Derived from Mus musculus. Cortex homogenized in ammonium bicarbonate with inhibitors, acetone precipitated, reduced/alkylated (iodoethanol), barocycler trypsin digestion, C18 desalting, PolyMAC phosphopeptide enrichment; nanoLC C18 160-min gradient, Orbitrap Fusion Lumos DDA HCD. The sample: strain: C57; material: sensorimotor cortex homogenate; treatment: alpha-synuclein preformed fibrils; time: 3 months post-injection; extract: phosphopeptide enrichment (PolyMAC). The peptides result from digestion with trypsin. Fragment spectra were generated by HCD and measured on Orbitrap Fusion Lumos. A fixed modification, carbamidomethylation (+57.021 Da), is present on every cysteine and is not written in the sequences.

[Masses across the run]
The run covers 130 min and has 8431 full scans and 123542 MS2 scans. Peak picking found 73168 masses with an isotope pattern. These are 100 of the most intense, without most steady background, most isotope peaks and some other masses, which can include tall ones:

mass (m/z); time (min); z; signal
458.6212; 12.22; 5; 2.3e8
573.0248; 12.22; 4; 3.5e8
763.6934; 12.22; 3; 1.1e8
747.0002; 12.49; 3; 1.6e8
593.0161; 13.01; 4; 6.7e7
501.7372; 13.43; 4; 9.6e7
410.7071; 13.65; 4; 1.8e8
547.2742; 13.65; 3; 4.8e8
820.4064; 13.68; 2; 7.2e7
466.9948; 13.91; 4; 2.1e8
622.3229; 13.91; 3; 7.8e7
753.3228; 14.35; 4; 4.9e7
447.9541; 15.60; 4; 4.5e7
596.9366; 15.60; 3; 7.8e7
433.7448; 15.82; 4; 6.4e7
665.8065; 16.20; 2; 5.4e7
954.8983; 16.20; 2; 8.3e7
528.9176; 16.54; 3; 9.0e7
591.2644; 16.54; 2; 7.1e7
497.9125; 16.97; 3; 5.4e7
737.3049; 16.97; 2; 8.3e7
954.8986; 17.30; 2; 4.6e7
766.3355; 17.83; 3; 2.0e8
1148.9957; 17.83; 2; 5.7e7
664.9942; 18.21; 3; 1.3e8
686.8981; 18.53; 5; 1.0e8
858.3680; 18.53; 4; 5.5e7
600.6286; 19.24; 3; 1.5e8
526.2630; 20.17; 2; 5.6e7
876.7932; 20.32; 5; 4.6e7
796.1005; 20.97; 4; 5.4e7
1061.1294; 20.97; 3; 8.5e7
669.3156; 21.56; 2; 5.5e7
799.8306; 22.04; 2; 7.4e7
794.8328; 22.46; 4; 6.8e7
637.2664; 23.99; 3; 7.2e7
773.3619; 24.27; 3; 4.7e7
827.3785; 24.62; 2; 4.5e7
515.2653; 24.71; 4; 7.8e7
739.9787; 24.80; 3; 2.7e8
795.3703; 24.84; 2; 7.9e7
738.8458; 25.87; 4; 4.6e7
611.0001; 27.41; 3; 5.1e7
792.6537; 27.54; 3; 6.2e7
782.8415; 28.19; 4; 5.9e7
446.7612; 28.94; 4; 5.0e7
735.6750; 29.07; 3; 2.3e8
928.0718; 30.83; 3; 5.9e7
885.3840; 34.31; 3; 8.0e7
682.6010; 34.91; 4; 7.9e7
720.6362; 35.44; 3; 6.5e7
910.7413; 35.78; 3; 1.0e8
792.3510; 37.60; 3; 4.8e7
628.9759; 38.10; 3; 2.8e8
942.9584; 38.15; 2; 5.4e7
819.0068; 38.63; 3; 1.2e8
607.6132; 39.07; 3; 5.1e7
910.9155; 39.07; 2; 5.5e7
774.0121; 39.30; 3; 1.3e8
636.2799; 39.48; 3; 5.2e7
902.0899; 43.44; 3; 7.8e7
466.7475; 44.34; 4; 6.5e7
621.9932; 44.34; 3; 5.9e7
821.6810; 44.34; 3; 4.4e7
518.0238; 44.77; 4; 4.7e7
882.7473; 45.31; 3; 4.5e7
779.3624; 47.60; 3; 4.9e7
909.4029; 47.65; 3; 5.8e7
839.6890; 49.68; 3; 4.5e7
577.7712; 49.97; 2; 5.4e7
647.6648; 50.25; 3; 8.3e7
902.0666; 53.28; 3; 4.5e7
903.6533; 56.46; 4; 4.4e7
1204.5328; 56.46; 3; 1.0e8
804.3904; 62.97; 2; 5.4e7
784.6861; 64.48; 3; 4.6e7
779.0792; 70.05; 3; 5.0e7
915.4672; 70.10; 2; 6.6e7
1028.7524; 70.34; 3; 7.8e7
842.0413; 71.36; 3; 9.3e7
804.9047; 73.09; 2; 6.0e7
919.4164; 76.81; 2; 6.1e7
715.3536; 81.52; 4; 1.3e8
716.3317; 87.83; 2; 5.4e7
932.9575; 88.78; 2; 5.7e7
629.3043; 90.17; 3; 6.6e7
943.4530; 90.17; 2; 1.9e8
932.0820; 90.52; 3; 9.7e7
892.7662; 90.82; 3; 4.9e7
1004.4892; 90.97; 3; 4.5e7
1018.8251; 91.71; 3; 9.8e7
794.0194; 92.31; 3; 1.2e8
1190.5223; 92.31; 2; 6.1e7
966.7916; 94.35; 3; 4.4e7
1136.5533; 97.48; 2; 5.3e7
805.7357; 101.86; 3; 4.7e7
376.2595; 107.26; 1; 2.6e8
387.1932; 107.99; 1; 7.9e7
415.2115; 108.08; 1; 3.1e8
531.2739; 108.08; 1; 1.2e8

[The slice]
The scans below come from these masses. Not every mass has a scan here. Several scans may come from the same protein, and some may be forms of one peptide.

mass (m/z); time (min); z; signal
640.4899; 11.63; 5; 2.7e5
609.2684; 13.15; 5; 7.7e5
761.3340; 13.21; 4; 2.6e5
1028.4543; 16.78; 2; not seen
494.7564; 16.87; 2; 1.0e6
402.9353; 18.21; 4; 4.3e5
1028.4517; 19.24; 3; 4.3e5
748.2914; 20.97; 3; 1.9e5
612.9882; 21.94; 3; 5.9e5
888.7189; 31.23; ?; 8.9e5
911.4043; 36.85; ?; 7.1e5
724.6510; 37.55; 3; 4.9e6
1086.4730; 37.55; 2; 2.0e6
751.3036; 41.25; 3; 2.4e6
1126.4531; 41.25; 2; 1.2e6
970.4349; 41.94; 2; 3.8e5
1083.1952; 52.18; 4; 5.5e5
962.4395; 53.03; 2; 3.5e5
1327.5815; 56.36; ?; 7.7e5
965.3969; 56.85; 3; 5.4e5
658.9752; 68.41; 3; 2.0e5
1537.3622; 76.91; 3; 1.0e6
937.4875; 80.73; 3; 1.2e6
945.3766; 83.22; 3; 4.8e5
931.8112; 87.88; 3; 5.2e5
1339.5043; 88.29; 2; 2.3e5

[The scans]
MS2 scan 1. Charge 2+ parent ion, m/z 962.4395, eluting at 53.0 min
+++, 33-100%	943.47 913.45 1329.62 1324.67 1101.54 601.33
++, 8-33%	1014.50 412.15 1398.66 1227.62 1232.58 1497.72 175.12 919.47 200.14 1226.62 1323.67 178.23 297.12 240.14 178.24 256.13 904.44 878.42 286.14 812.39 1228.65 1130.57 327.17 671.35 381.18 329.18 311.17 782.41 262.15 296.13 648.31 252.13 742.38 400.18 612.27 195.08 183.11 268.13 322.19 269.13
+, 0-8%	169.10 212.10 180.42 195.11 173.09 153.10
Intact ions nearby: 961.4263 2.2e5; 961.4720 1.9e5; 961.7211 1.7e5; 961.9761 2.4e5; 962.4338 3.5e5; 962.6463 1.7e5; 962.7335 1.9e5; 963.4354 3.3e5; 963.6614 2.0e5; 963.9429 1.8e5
Interpretation: AKEVS[Phospho]PMSAPNMPSIER 0.99
Protein: Voltage-dependent R-type calcium channel subunit alpha-1E (Cacna1e, Q61290)
Interpreted peaks: internal AP = 169.10, y1 = 175.12, b2-NH3 = 183.11, b2 = 200.14, internal PN = 212.10, internal SAP = 256.13, b3-H2O = 311.17, b3 = 329.18, y5 = 601.33, b8-H3PO4 = 812.39, parent-H3PO4^2 = 913.45, y8 = 943.47, y9 = 1014.50, y10 = 1101.54, y11 = 1232.58, y12 = 1329.62, y13-H3PO4 = 1398.66, y14-H3PO4 = 1497.72

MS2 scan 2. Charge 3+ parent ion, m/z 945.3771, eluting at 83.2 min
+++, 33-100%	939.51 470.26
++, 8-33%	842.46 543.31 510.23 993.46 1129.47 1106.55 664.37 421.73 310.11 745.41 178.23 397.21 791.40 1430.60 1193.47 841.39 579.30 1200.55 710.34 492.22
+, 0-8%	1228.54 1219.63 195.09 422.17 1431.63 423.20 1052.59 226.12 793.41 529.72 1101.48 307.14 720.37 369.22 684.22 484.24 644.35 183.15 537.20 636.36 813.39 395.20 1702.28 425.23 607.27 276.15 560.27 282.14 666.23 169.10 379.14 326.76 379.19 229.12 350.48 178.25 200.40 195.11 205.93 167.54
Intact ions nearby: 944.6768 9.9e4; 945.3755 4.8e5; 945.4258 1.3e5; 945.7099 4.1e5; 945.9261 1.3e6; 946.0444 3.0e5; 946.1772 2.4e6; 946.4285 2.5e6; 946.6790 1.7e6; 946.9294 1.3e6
Interpretation: RGGPGPGMMCGAVSDLLS[Phospho]DTEEDDKC 0.75; alternatively RGGPGPGMMCGAVSDLLSDT[Phospho]EEDDKC 0.25
Localization is not certain.
Protein: a variant or close relative of Voltage-dependent R-type calcium channel subunit alpha-1E (Cacna1e, Q61290)
Interpreted peaks (best match): y2 = 307.14, y3 = 422.17, b5 = 425.23, b11^2 = 529.72, y4 = 537.20, b7 = 579.30, y5 = 666.23, b8 = 710.34, a9 = 813.39, b9 = 841.39, a12 = 1101.48, b12 = 1129.47, y10-H3PO4 = 1193.47, a13 = 1200.55, b13 = 1228.54, b15 = 1430.60

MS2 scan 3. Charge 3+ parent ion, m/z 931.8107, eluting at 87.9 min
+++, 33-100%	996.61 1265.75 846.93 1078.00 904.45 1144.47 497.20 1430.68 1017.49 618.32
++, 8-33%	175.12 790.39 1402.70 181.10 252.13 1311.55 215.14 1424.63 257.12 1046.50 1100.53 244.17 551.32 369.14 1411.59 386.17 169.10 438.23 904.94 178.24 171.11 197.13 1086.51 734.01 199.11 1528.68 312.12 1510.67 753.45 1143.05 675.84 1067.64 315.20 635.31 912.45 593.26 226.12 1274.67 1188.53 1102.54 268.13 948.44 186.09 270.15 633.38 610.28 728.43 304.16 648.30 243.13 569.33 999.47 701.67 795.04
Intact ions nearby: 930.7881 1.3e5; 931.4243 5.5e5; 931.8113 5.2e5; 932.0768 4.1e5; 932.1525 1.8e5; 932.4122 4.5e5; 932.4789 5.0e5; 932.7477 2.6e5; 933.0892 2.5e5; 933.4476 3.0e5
Interpretation: [Gln->pyro-Glu]-QEAGQIS[Phospho]PNRPTSVPTAPALSSIIAPK 0.90
Protein: TOM1-like protein 1 (Tom1l1, Q923U0)
Interpreted peaks: y2 = 244.17, internal PTA-H2O = 252.13, internal AGQ = 257.12, internal PTA = 270.15, b3 = 312.12, y3 = 315.20, b4 = 369.14, internal EAGQ = 386.17, internal PTAPA = 438.23, b5 = 497.20, internal PTAPAL = 551.32, internal PALSSI = 569.33, b6 = 610.28, y13^2 = 633.38, y10 = 996.61, b10-H3PO4 = 1046.50, y11 = 1067.64, b10 = 1144.47, y13 = 1265.75, b13-H2O = 1411.59, b14-H2O = 1510.67, b14 = 1528.68

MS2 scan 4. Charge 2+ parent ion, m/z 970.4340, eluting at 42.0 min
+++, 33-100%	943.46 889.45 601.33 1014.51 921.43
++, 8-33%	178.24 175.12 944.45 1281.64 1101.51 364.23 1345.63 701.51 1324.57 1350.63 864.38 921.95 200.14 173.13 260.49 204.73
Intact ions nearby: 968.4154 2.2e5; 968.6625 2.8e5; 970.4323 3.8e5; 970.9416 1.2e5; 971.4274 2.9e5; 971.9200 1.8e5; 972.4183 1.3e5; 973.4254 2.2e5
Relative to scan 1, the neutral mass is about 15.99 Da heavier. Recurring here: that scan's b2, y1, y5, y8 and y9. Moved by the same mass: scan 1's y12 to 1345.63.
Interpretation: AKEVS[Phospho]PM[Oxidation]SAPNMPSIER 0.85
Protein: Voltage-dependent R-type calcium channel subunit alpha-1E (Cacna1e, Q61290)
Interpreted peaks: y1 = 175.12, b2 = 200.14, y5 = 601.33, parent-H3PO4^2 = 921.43, y8 = 943.46, y9 = 1014.51, y12 = 1345.63

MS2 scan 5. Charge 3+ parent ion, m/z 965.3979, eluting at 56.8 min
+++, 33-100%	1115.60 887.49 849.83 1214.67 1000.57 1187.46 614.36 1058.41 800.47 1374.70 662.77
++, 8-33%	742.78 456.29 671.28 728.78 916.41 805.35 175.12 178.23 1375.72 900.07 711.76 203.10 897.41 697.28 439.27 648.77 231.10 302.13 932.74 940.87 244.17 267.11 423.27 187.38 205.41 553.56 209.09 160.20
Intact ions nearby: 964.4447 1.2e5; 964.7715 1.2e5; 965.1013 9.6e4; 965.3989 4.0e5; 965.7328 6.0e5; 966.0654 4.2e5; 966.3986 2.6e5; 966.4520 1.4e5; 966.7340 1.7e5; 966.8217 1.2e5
Interpretation: TEAMTRDS[Phospho]S[Phospho]DEHCVDISSVGTPLAR 0.90
Protein: Voltage-dependent R-type calcium channel subunit alpha-1E (Cacna1e, Q61290)
Interpreted peaks: y1 = 175.12, a2 = 203.10, b2 = 231.10, internal EH = 267.11, b3 = 302.13, y4-NH3 = 439.27, y4 = 456.29, y6 = 614.36, b12-H3PO4^2 = 711.76, y8 = 800.47, b7 = 805.35, y9 = 887.49, parent-H3PO4^3 = 932.74, y10 = 1000.57, y11 = 1115.60, y12 = 1214.67, y13 = 1374.70

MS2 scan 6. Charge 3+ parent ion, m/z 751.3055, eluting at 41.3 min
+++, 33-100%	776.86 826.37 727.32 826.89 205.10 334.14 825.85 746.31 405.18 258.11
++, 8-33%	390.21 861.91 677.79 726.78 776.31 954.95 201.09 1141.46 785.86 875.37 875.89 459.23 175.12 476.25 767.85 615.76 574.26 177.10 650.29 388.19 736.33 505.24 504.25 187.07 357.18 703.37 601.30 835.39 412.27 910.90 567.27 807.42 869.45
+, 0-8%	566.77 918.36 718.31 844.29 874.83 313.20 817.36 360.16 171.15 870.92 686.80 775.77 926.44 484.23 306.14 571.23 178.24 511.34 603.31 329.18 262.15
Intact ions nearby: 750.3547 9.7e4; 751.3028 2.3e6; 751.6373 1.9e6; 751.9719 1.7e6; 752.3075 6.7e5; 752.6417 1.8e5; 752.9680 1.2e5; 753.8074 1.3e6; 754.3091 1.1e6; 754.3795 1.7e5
Interpretation: FGEAVVVGRPGS[Phospho]GDGDS[Phospho]DQSR 0.99
Protein: Voltage-dependent R-type calcium channel subunit alpha-1E (Cacna1e, Q61290)
Interpreted peaks: y1 = 175.12, a2 = 177.10, b2 = 205.10, internal GEA = 258.11, y2 = 262.15, a3 = 306.14, internal VGR = 313.20, b3 = 334.14, internal GEAV = 357.18, y3 = 390.21, b4 = 405.18, internal VVGR = 412.27, a5 = 476.25, b5 = 504.25, y4 = 505.24, y5-H3PO4 = 574.26, b6 = 603.31, y14-H3PO4^2 = 726.78, y7-H3PO4 = 746.31, y14^2 = 775.77, y15-H3PO4^2 = 776.31, y16-H3PO4^2 = 825.85, y7 = 844.29, y16^2 = 874.83, y17-H3PO4^2 = 875.37, y18-H3PO4^2 = 910.90, y9-H3PO4 = 918.36

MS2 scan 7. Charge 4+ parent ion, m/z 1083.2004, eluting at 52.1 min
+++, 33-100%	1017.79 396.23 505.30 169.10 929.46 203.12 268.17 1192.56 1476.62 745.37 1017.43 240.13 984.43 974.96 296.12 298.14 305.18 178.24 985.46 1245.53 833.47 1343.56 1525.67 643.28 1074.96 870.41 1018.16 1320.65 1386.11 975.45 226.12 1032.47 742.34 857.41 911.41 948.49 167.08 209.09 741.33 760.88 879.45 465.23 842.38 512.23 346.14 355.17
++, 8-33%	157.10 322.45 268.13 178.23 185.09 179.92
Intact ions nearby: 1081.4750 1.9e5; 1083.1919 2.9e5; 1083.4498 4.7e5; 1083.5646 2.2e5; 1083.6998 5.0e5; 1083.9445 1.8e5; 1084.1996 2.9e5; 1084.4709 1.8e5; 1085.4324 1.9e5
Interpretation: VMDEPAVQPSEPVS[Phospho]PSCDYDT[Phospho]ETDEAKEDDAKESLSAK 0.40; alternatively VMDEPAVQPSEPVS[Phospho]PSCDYDTET[Phospho]DEAKEDDAKESLSAK 0.20; alternatively VMDEPAVQPS[Phospho]EPVSPSCDYDT[Phospho]ETDEAKEDDAKESLSAK 0.10; alternatively VMDEPAVQPS[Phospho]EPVSPSCDYDTET[Phospho]DEAKEDDAKESLSAK 0.05
Localization is not certain.
Protein: Diacylglycerol kinase eta (Dgkh, D3YXJ0), if the peptide is right
Interpreted peaks (best match): a2 = 203.12, internal PAV = 268.17, internal EPA = 298.14, y3 = 305.18, b3 = 346.14, internal PAVQ = 396.23, y5 = 505.30, b6 = 643.28, b7 = 742.34, y14^2 = 760.88, y8 = 833.47, b8 = 870.41, y9 = 948.49, y18-H3PO4^2 = 974.96, y19-H3PO4^2 = 1032.47, y11 = 1192.56, y12 = 1320.65, y24-H3PO4^2 = 1343.56, y26-H3PO4^2 = 1476.62

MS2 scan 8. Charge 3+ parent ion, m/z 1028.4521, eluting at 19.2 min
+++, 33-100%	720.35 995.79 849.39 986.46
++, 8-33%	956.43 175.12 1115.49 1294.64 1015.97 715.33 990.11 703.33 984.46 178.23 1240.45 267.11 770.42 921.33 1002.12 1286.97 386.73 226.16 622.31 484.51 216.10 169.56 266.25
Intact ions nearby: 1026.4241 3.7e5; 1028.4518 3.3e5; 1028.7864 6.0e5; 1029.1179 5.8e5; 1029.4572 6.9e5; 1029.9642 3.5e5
Interpretation: SASQERS[Phospho]LDEGVSVEGEKEHEPHSSHR 0.30; alternatively SAS[Phospho]QERSLDEGVSVEGEKEHEPHSSHR 0.30; alternatively S[Phospho]ASQERSLDEGVSVEGEKEHEPHSSHR 0.25
Localization is not certain.
Protein: Voltage-dependent R-type calcium channel subunit alpha-1E (Cacna1e, Q61290)
Interpreted peaks (best match): y1 = 175.12, internal SQ = 216.10, internal EH = 267.11, y6-NH3 = 703.33, y12^2 = 715.33, y6 = 720.35, y7 = 849.39, b9-H3PO4 = 956.43, y8 = 986.46, parent-H3PO4^3 = 995.79, y9 = 1115.49

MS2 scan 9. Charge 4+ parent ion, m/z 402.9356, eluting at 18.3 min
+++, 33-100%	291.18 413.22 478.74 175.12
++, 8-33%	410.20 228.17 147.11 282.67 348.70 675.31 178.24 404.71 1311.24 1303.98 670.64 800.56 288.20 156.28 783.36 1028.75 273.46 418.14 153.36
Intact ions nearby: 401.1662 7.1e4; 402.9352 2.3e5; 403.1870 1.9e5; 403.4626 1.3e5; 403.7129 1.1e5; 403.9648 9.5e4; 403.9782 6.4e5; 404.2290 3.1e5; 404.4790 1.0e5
Interpretation: KVS[Phospho]EEMEDHRLR 0.99
Protein: Intraflagellar transport protein 43 homolog (Ift43, Q9DA69)
Interpreted peaks: y1 = 175.12, b2 = 228.17, y4-NH3^2 = 282.67, y2 = 288.20, y4^2 = 291.18, y5^2 = 348.70, y6^2 = 413.22, y7^2 = 478.74

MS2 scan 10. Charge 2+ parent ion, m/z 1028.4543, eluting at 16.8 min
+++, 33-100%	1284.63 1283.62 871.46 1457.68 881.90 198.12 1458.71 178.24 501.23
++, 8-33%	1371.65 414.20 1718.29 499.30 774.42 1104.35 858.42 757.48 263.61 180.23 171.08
Interpretation: SSS[Phospho]KESSPNSNPSTSPGGIR 0.30; alternatively S[Phospho]SSKESSPNSNPSTSPGGIR 0.30; alternatively SS[Phospho]SKESSPNSNPSTSPGGIR 0.25
Localization is not certain.
Protein: 5'-AMP-activated protein kinase subunit gamma-2 (Prkag2, Q91WG5)
Interpreted peaks (best match): y5 = 499.30, b5-H3PO4 = 501.23, y8 = 774.42, y9 = 871.46, y13 = 1283.62, y13+i = 1284.63, y15 = 1457.68

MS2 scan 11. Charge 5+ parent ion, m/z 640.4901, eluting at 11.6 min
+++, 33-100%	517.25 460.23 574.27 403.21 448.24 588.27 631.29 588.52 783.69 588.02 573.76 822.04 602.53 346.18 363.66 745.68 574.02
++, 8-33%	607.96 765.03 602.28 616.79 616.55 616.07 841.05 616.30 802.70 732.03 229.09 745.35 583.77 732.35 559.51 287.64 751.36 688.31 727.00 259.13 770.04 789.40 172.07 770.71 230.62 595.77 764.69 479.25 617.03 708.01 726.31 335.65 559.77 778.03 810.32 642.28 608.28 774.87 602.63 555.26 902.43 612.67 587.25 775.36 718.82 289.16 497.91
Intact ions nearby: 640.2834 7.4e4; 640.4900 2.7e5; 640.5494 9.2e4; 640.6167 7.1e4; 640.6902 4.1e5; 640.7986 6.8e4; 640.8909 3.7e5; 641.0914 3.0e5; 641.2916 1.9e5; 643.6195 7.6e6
Interpretation: RAHT[Phospho]PTPGIYMGRPTHSGGGGGGGGGGGGGGGGGGGR 0.85; alternatively RAHTPT[Phospho]PGIYMGRPTHSGGGGGGGGGGGGGGGGGGGR 0.05
Localization is not certain.
Protein: Transformer-2 protein homolog alpha (Tra2a, Q6PFR5)
Interpreted peaks (best match): internal GGG = 172.07, internal GGGG = 229.09, y6^2 = 230.62, y7^2 = 259.13, y8^2 = 287.64, y3 = 289.16, y4 = 346.18, b6-H2O^2 = 363.66, y5 = 403.21, b4-H3PO4 = 448.24, y6 = 460.23, y7 = 517.25, y8 = 574.27, y9 = 631.29, y10 = 688.31, b6-H2O = 726.31

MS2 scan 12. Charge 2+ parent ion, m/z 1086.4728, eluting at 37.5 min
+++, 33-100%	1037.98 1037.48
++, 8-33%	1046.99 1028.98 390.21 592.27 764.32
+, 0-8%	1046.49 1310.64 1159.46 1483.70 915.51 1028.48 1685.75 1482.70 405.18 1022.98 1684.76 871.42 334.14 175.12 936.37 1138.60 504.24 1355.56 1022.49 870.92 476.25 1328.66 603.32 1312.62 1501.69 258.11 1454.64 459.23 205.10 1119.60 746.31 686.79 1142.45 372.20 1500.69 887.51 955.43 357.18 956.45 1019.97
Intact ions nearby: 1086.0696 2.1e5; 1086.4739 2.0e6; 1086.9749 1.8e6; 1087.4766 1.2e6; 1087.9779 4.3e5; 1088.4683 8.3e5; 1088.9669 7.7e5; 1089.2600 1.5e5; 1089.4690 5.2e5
Relative to scan 6, the neutral mass is about 79.96 Da lighter. Recurring here: scan 6's b2, b3, b4, b5, b6, y1 and y3. Shifted by that mass: that scan's y7 to 764.32.
Interpretation: FGEAVVVGRPGS[Phospho]GDGDSDQSR 0.99
Protein: Voltage-dependent R-type calcium channel subunit alpha-1E (Cacna1e, Q61290)
Interpreted peaks: y1 = 175.12, b2 = 205.10, internal GEA = 258.11, b3 = 334.14, internal GEAV = 357.18, y3-H2O = 372.20, y3 = 390.21, b4 = 405.18, a5 = 476.25, b5 = 504.24, y5 = 592.27, b6 = 603.32, y14-H3PO4^2 = 686.79, y7-H2O = 746.31, y7 = 764.32, y18-H3PO4^2 = 870.92, y18-H3PO4^2+i = 871.42, a9 = 887.51, b9 = 915.51, y9 = 936.37, parent-H3PO4^2 = 1037.48, parent-H3PO4^2+i = 1037.98, b12-H3PO4 = 1138.60, y12-H3PO4 = 1159.46, b14-H3PO4 = 1310.64, b16-H3PO4 = 1482.70, b16-H3PO4+i = 1483.70, b18-H3PO4 = 1684.76, b18-H3PO4+i = 1685.75

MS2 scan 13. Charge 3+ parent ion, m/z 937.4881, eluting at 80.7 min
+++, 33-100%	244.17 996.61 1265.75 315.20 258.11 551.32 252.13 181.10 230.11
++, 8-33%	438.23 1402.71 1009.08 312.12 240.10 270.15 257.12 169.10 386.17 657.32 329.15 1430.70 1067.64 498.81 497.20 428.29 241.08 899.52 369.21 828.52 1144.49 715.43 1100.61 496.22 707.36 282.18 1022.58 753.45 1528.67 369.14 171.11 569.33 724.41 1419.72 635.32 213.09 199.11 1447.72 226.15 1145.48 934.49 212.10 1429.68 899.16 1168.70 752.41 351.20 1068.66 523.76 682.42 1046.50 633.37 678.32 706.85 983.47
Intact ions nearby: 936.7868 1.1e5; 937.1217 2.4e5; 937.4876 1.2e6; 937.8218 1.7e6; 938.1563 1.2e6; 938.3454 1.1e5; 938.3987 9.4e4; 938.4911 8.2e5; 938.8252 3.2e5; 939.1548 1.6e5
Against scan 3, this peptide measures about 17.03 Da heavier. Shared peaks include scan 3's y2, y3, y10, y11, y13 and y13^2. Shifted by that mass: scan 3's b3 to 329.15, b4 to 386.17.
Interpretation: QEAGQIS[Phospho]PNRPTSVPTAPALSSIIAPK 0.99
Protein: TOM1-like protein 1 (Tom1l1, Q923U0)
Interpreted peaks: internal AP = 169.10, internal PT-CO = 171.11, internal PT-H2O = 181.10, internal PT = 199.11, internal PN = 212.10, y2-H2O = 226.15, a2 = 230.11, b2-H2O = 240.10, b2-NH3 = 241.08, y2 = 244.17, internal PTA-H2O = 252.13, internal AGQ = 257.12, b2 = 258.11, internal PTA = 270.15, internal PAL = 282.18, b3-NH3 = 312.12, y3 = 315.20, b3 = 329.15, b4-NH3 = 369.14, internal VPTA = 369.21, b4 = 386.17, y4 = 428.29, internal PTAPA = 438.23, b5-H2O = 496.22, b5-NH3 = 497.20, y10^2 = 498.81, internal PTAPAL = 551.32, internal PALSSI = 569.33, y13^2 = 633.37, y7 = 715.43, y8 = 828.52, y10 = 996.61, y20^2 = 1009.08, y11 = 1067.64, b10-NH3 = 1144.49, y12 = 1168.70, y13 = 1265.75, b14-H3PO4 = 1447.72, b14-NH3 = 1528.67

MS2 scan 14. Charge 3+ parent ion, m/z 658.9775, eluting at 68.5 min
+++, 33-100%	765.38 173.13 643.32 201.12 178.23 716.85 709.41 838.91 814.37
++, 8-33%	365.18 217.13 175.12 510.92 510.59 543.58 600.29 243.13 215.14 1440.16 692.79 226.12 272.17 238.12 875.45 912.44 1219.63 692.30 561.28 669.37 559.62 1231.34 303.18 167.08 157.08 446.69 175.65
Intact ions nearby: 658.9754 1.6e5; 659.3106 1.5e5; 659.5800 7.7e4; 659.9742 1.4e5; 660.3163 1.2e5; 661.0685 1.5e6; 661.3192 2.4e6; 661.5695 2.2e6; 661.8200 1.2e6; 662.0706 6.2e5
Interpretation: TVFPFSYQES[Phospho]PPRSPR 0.65; alternatively TVFPFS[Phospho]YQESPPRSPR 0.15; alternatively TVFPFSYQESPPRS[Phospho]PR 0.10
Localization is not certain.
Protein: 5'-AMP-activated protein kinase subunit gamma-2 (Prkag2, Q91WG5)
Interpreted peaks (best match): a2 = 173.13, y1 = 175.12, b2 = 201.12, y2 = 272.17, y11-H3PO4^2 = 643.32, y11^2 = 692.30, y6 = 709.41, y12-H3PO4^2 = 716.85, y13-H3PO4^2 = 765.38, y13^2 = 814.37, y14-H3PO4^2 = 838.91

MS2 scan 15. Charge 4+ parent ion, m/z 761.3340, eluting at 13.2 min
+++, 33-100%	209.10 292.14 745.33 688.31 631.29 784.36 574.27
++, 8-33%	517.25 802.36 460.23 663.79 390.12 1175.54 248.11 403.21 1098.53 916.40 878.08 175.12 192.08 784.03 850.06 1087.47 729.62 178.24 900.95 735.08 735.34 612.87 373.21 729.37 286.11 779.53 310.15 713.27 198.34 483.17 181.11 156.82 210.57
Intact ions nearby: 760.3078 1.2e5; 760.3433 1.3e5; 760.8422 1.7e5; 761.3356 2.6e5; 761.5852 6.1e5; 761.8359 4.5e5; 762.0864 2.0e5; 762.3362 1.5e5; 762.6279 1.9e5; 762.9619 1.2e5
Interpretation: AHT[Phospho]PTPGIYMGRPTHSGGGGGGGGGGGGGGGGGGGR 0.45; alternatively AHTPT[Phospho]PGIYMGRPTHSGGGGGGGGGGGGGGGGGGGR 0.30; alternatively AHTPTPGIYMGRPTHS[Phospho]GGGGGGGGGGGGGGGGGGGR 0.10
Localization is not certain.
Protein: Transformer-2 protein homolog alpha (Tra2a, Q6PFR5)
Interpreted peaks (best match): y1 = 175.12, a2 = 181.11, b2 = 209.10, b3-H3PO4 = 292.14, b3 = 390.12, y5 = 403.21, y6 = 460.23, y7 = 517.25, y8 = 574.27, y9 = 631.29, y10 = 688.31, y11 = 745.33, y12 = 802.36, y14 = 916.40, y17 = 1087.47

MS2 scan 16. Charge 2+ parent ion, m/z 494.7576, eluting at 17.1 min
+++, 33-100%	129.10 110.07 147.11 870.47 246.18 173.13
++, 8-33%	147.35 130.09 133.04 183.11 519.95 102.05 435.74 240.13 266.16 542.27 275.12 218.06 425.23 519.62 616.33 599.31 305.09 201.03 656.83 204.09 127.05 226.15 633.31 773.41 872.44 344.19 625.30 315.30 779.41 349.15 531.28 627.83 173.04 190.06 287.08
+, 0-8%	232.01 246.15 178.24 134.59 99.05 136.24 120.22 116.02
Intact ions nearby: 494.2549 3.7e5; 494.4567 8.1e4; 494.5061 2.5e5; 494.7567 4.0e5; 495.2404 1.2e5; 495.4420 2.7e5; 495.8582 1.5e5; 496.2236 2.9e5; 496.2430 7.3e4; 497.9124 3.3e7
Interpretation: none found

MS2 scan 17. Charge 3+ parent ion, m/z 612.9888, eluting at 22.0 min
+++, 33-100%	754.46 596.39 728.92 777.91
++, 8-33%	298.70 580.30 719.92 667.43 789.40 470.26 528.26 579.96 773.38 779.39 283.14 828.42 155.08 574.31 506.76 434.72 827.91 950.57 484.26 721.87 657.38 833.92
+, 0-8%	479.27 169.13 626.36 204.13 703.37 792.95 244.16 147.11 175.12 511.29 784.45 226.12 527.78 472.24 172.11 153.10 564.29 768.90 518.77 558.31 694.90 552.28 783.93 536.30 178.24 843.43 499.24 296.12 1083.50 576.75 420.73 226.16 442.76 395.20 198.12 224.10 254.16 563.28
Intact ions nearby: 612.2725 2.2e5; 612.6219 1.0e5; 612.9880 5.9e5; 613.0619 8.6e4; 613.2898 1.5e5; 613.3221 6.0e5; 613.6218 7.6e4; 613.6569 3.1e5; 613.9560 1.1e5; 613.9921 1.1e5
Interpretation: GPQPRPSS[Phospho]PVSAPVRPK 0.80; alternatively GPQPRPS[Phospho]SPVSAPVRPK 0.20
Localization is not certain.
Protein: 5'-AMP-activated protein kinase subunit gamma-2 (Prkag2, Q91WG5)
Interpreted peaks (best match): y1 = 147.11, b2 = 155.08, internal PQ-CO = 198.12, internal PQ = 226.12, y2-H2O = 226.16, y2 = 244.16, internal PR = 254.16, b3 = 283.14, y5^2 = 298.70, b8-H3PO4^2 = 395.20, b5 = 536.30, y5 = 596.39, y6 = 667.43, y14-H3PO4^2 = 728.92, y7 = 754.46, y14-H2O^2 = 768.90, y14^2 = 777.91, b8-H3PO4 = 789.40, y15-H3PO4^2 = 792.95, y9 = 950.57, b10 = 1083.50

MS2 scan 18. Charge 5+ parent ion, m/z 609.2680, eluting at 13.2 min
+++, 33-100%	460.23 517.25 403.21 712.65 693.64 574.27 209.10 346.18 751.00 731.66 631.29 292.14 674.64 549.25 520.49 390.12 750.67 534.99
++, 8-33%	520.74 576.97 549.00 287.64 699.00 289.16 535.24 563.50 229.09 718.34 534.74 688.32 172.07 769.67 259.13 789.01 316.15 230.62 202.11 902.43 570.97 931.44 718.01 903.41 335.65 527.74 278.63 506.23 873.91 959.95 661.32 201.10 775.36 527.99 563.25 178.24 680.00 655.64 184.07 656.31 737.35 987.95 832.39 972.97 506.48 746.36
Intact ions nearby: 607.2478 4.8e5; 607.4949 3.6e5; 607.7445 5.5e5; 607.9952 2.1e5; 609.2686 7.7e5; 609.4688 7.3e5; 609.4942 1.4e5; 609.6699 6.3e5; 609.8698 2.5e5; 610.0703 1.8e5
Compared with scan 11, the neutral mass is about 156.11 Da lighter. Shared peaks include scan 11's y6, y6^2, y7, y7^2, y8, y8^2, y9 and y10.
Interpretation: AHT[Phospho]PTPGIYMGRPTHSGGGGGGGGGGGGGGGGGGGR 0.85
Protein: Transformer-2 protein homolog alpha (Tra2a, Q6PFR5)
Interpreted peaks: internal GGG = 172.07, y5^2 = 202.11, b2 = 209.10, internal GGGG = 229.09, y6^2 = 230.62, y7^2 = 259.13, y8^2 = 287.64, y3 = 289.16, b3-H3PO4 = 292.14, y9^2 = 316.15, y4 = 346.18, b3 = 390.12, y5 = 403.21, y6 = 460.23, y7 = 517.25, y8 = 574.27, y9 = 631.29, y10 = 688.32

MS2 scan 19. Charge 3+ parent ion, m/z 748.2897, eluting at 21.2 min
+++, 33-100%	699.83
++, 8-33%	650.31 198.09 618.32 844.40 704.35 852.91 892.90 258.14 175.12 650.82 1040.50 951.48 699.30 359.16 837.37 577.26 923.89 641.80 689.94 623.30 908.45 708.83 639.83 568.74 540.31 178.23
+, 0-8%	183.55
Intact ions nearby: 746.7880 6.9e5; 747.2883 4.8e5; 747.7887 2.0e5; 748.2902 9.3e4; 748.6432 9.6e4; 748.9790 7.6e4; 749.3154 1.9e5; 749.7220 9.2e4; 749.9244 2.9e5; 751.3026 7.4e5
Interpretation: no reliable match

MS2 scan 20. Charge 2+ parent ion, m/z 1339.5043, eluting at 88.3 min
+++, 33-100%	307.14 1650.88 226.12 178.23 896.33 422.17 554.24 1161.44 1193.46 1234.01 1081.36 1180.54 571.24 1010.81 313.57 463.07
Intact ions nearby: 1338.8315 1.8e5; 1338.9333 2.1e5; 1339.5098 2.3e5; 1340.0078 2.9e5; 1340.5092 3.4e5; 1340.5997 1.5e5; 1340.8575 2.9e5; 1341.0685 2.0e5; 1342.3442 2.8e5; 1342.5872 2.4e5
Interpretation: GGPGPGMMCGAVSDLLS[Phospho]DTEEDDKC 0.60
Protein: a variant or close relative of Voltage-dependent R-type calcium channel subunit alpha-1E (Cacna1e, Q61290), if the peptide is right
Interpreted peaks: y2 = 307.14, y3 = 422.17, b7 = 554.24, y7 = 896.33, y10-H3PO4 = 1193.46

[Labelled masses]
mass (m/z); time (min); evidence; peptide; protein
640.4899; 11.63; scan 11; RAHT[Phospho]PTPGIYMGRPTHSGGGGGGGGGGGGGGGGGGGR (site uncertain); Tra2a
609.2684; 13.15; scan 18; AHT[Phospho]PTPGIYMGRPTHSGGGGGGGGGGGGGGGGGGGR; Tra2a
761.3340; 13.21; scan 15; AHT[Phospho]PTPGIYMGRPTHSGGGGGGGGGGGGGGGGGGGR (site uncertain); Tra2a
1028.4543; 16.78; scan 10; SSS[Phospho]KESSPNSNPSTSPGGIR (site uncertain); Prkag2
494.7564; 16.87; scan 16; no label; -
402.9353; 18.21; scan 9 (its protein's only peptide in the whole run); KVS[Phospho]EEMEDHRLR; Ift43 (rests on one peptide)
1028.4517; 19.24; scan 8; SASQERS[Phospho]LDEGVSVEGEKEHEPHSSHR (site uncertain); Cacna1e
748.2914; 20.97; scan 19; no label; -
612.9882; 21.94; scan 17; GPQPRPSS[Phospho]PVSAPVRPK (site uncertain); Prkag2
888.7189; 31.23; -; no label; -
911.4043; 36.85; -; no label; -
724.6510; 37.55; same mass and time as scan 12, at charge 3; FGEAVVVGRPGS[Phospho]GDGDSDQSR; Cacna1e
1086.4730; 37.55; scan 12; FGEAVVVGRPGS[Phospho]GDGDSDQSR; Cacna1e
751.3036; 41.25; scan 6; FGEAVVVGRPGS[Phospho]GDGDS[Phospho]DQSR; Cacna1e
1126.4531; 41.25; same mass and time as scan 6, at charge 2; FGEAVVVGRPGS[Phospho]GDGDS[Phospho]DQSR; Cacna1e
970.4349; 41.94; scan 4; AKEVS[Phospho]PM[Oxidation]SAPNMPSIER; Cacna1e
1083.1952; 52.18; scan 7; VMDEPAVQPSEPVS[Phospho]PSCDYDT[Phospho]ETDEAKEDDAKESLSAK (only a guess); Dgkh, if the peptide is right
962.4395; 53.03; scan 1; AKEVS[Phospho]PMSAPNMPSIER; Cacna1e
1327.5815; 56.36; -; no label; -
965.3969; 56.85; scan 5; TEAMTRDS[Phospho]S[Phospho]DEHCVDISSVGTPLAR; Cacna1e
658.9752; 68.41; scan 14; TVFPFSYQES[Phospho]PPRSPR (site uncertain); Prkag2
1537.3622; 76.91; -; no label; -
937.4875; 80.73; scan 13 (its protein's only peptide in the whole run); QEAGQIS[Phospho]PNRPTSVPTAPALSSIIAPK; Tom1l1 (rests on one peptide)
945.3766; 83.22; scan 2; RGGPGPGMMCGAVSDLLS[Phospho]DTEEDDKC (site uncertain); a variant or close relative of Cacna1e
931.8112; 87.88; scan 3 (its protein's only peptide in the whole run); [Gln->pyro-Glu]-QEAGQIS[Phospho]PNRPTSVPTAPALSSIIAPK; Tom1l1 (rests on one peptide)
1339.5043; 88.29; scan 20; GGPGPGMMCGAVSDLLS[Phospho]DTEEDDKC (uncertain); a variant or close relative of Cacna1e, if the peptide is right

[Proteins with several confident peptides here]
- Scans 1, 2, 4, 5, 6, 8 and 12: 5 peptides of Voltage-dependent R-type calcium channel subunit alpha-1E (Cacna1e, Q61290) or of its close relatives. Scan 20 may belong here too.
- Scans 10, 14 and 17: 3 peptides of 5'-AMP-activated protein kinase subunit gamma-2 (Prkag2, Q91WG5). These scans cover residues 80-96, 104-119 and 129-148 of its 566 residues.
- Scans 11, 15 and 18: 2 peptides of Transformer-2 protein homolog alpha (Tra2a, Q6PFR5). These scans cover residues 197-233 of its 281 residues.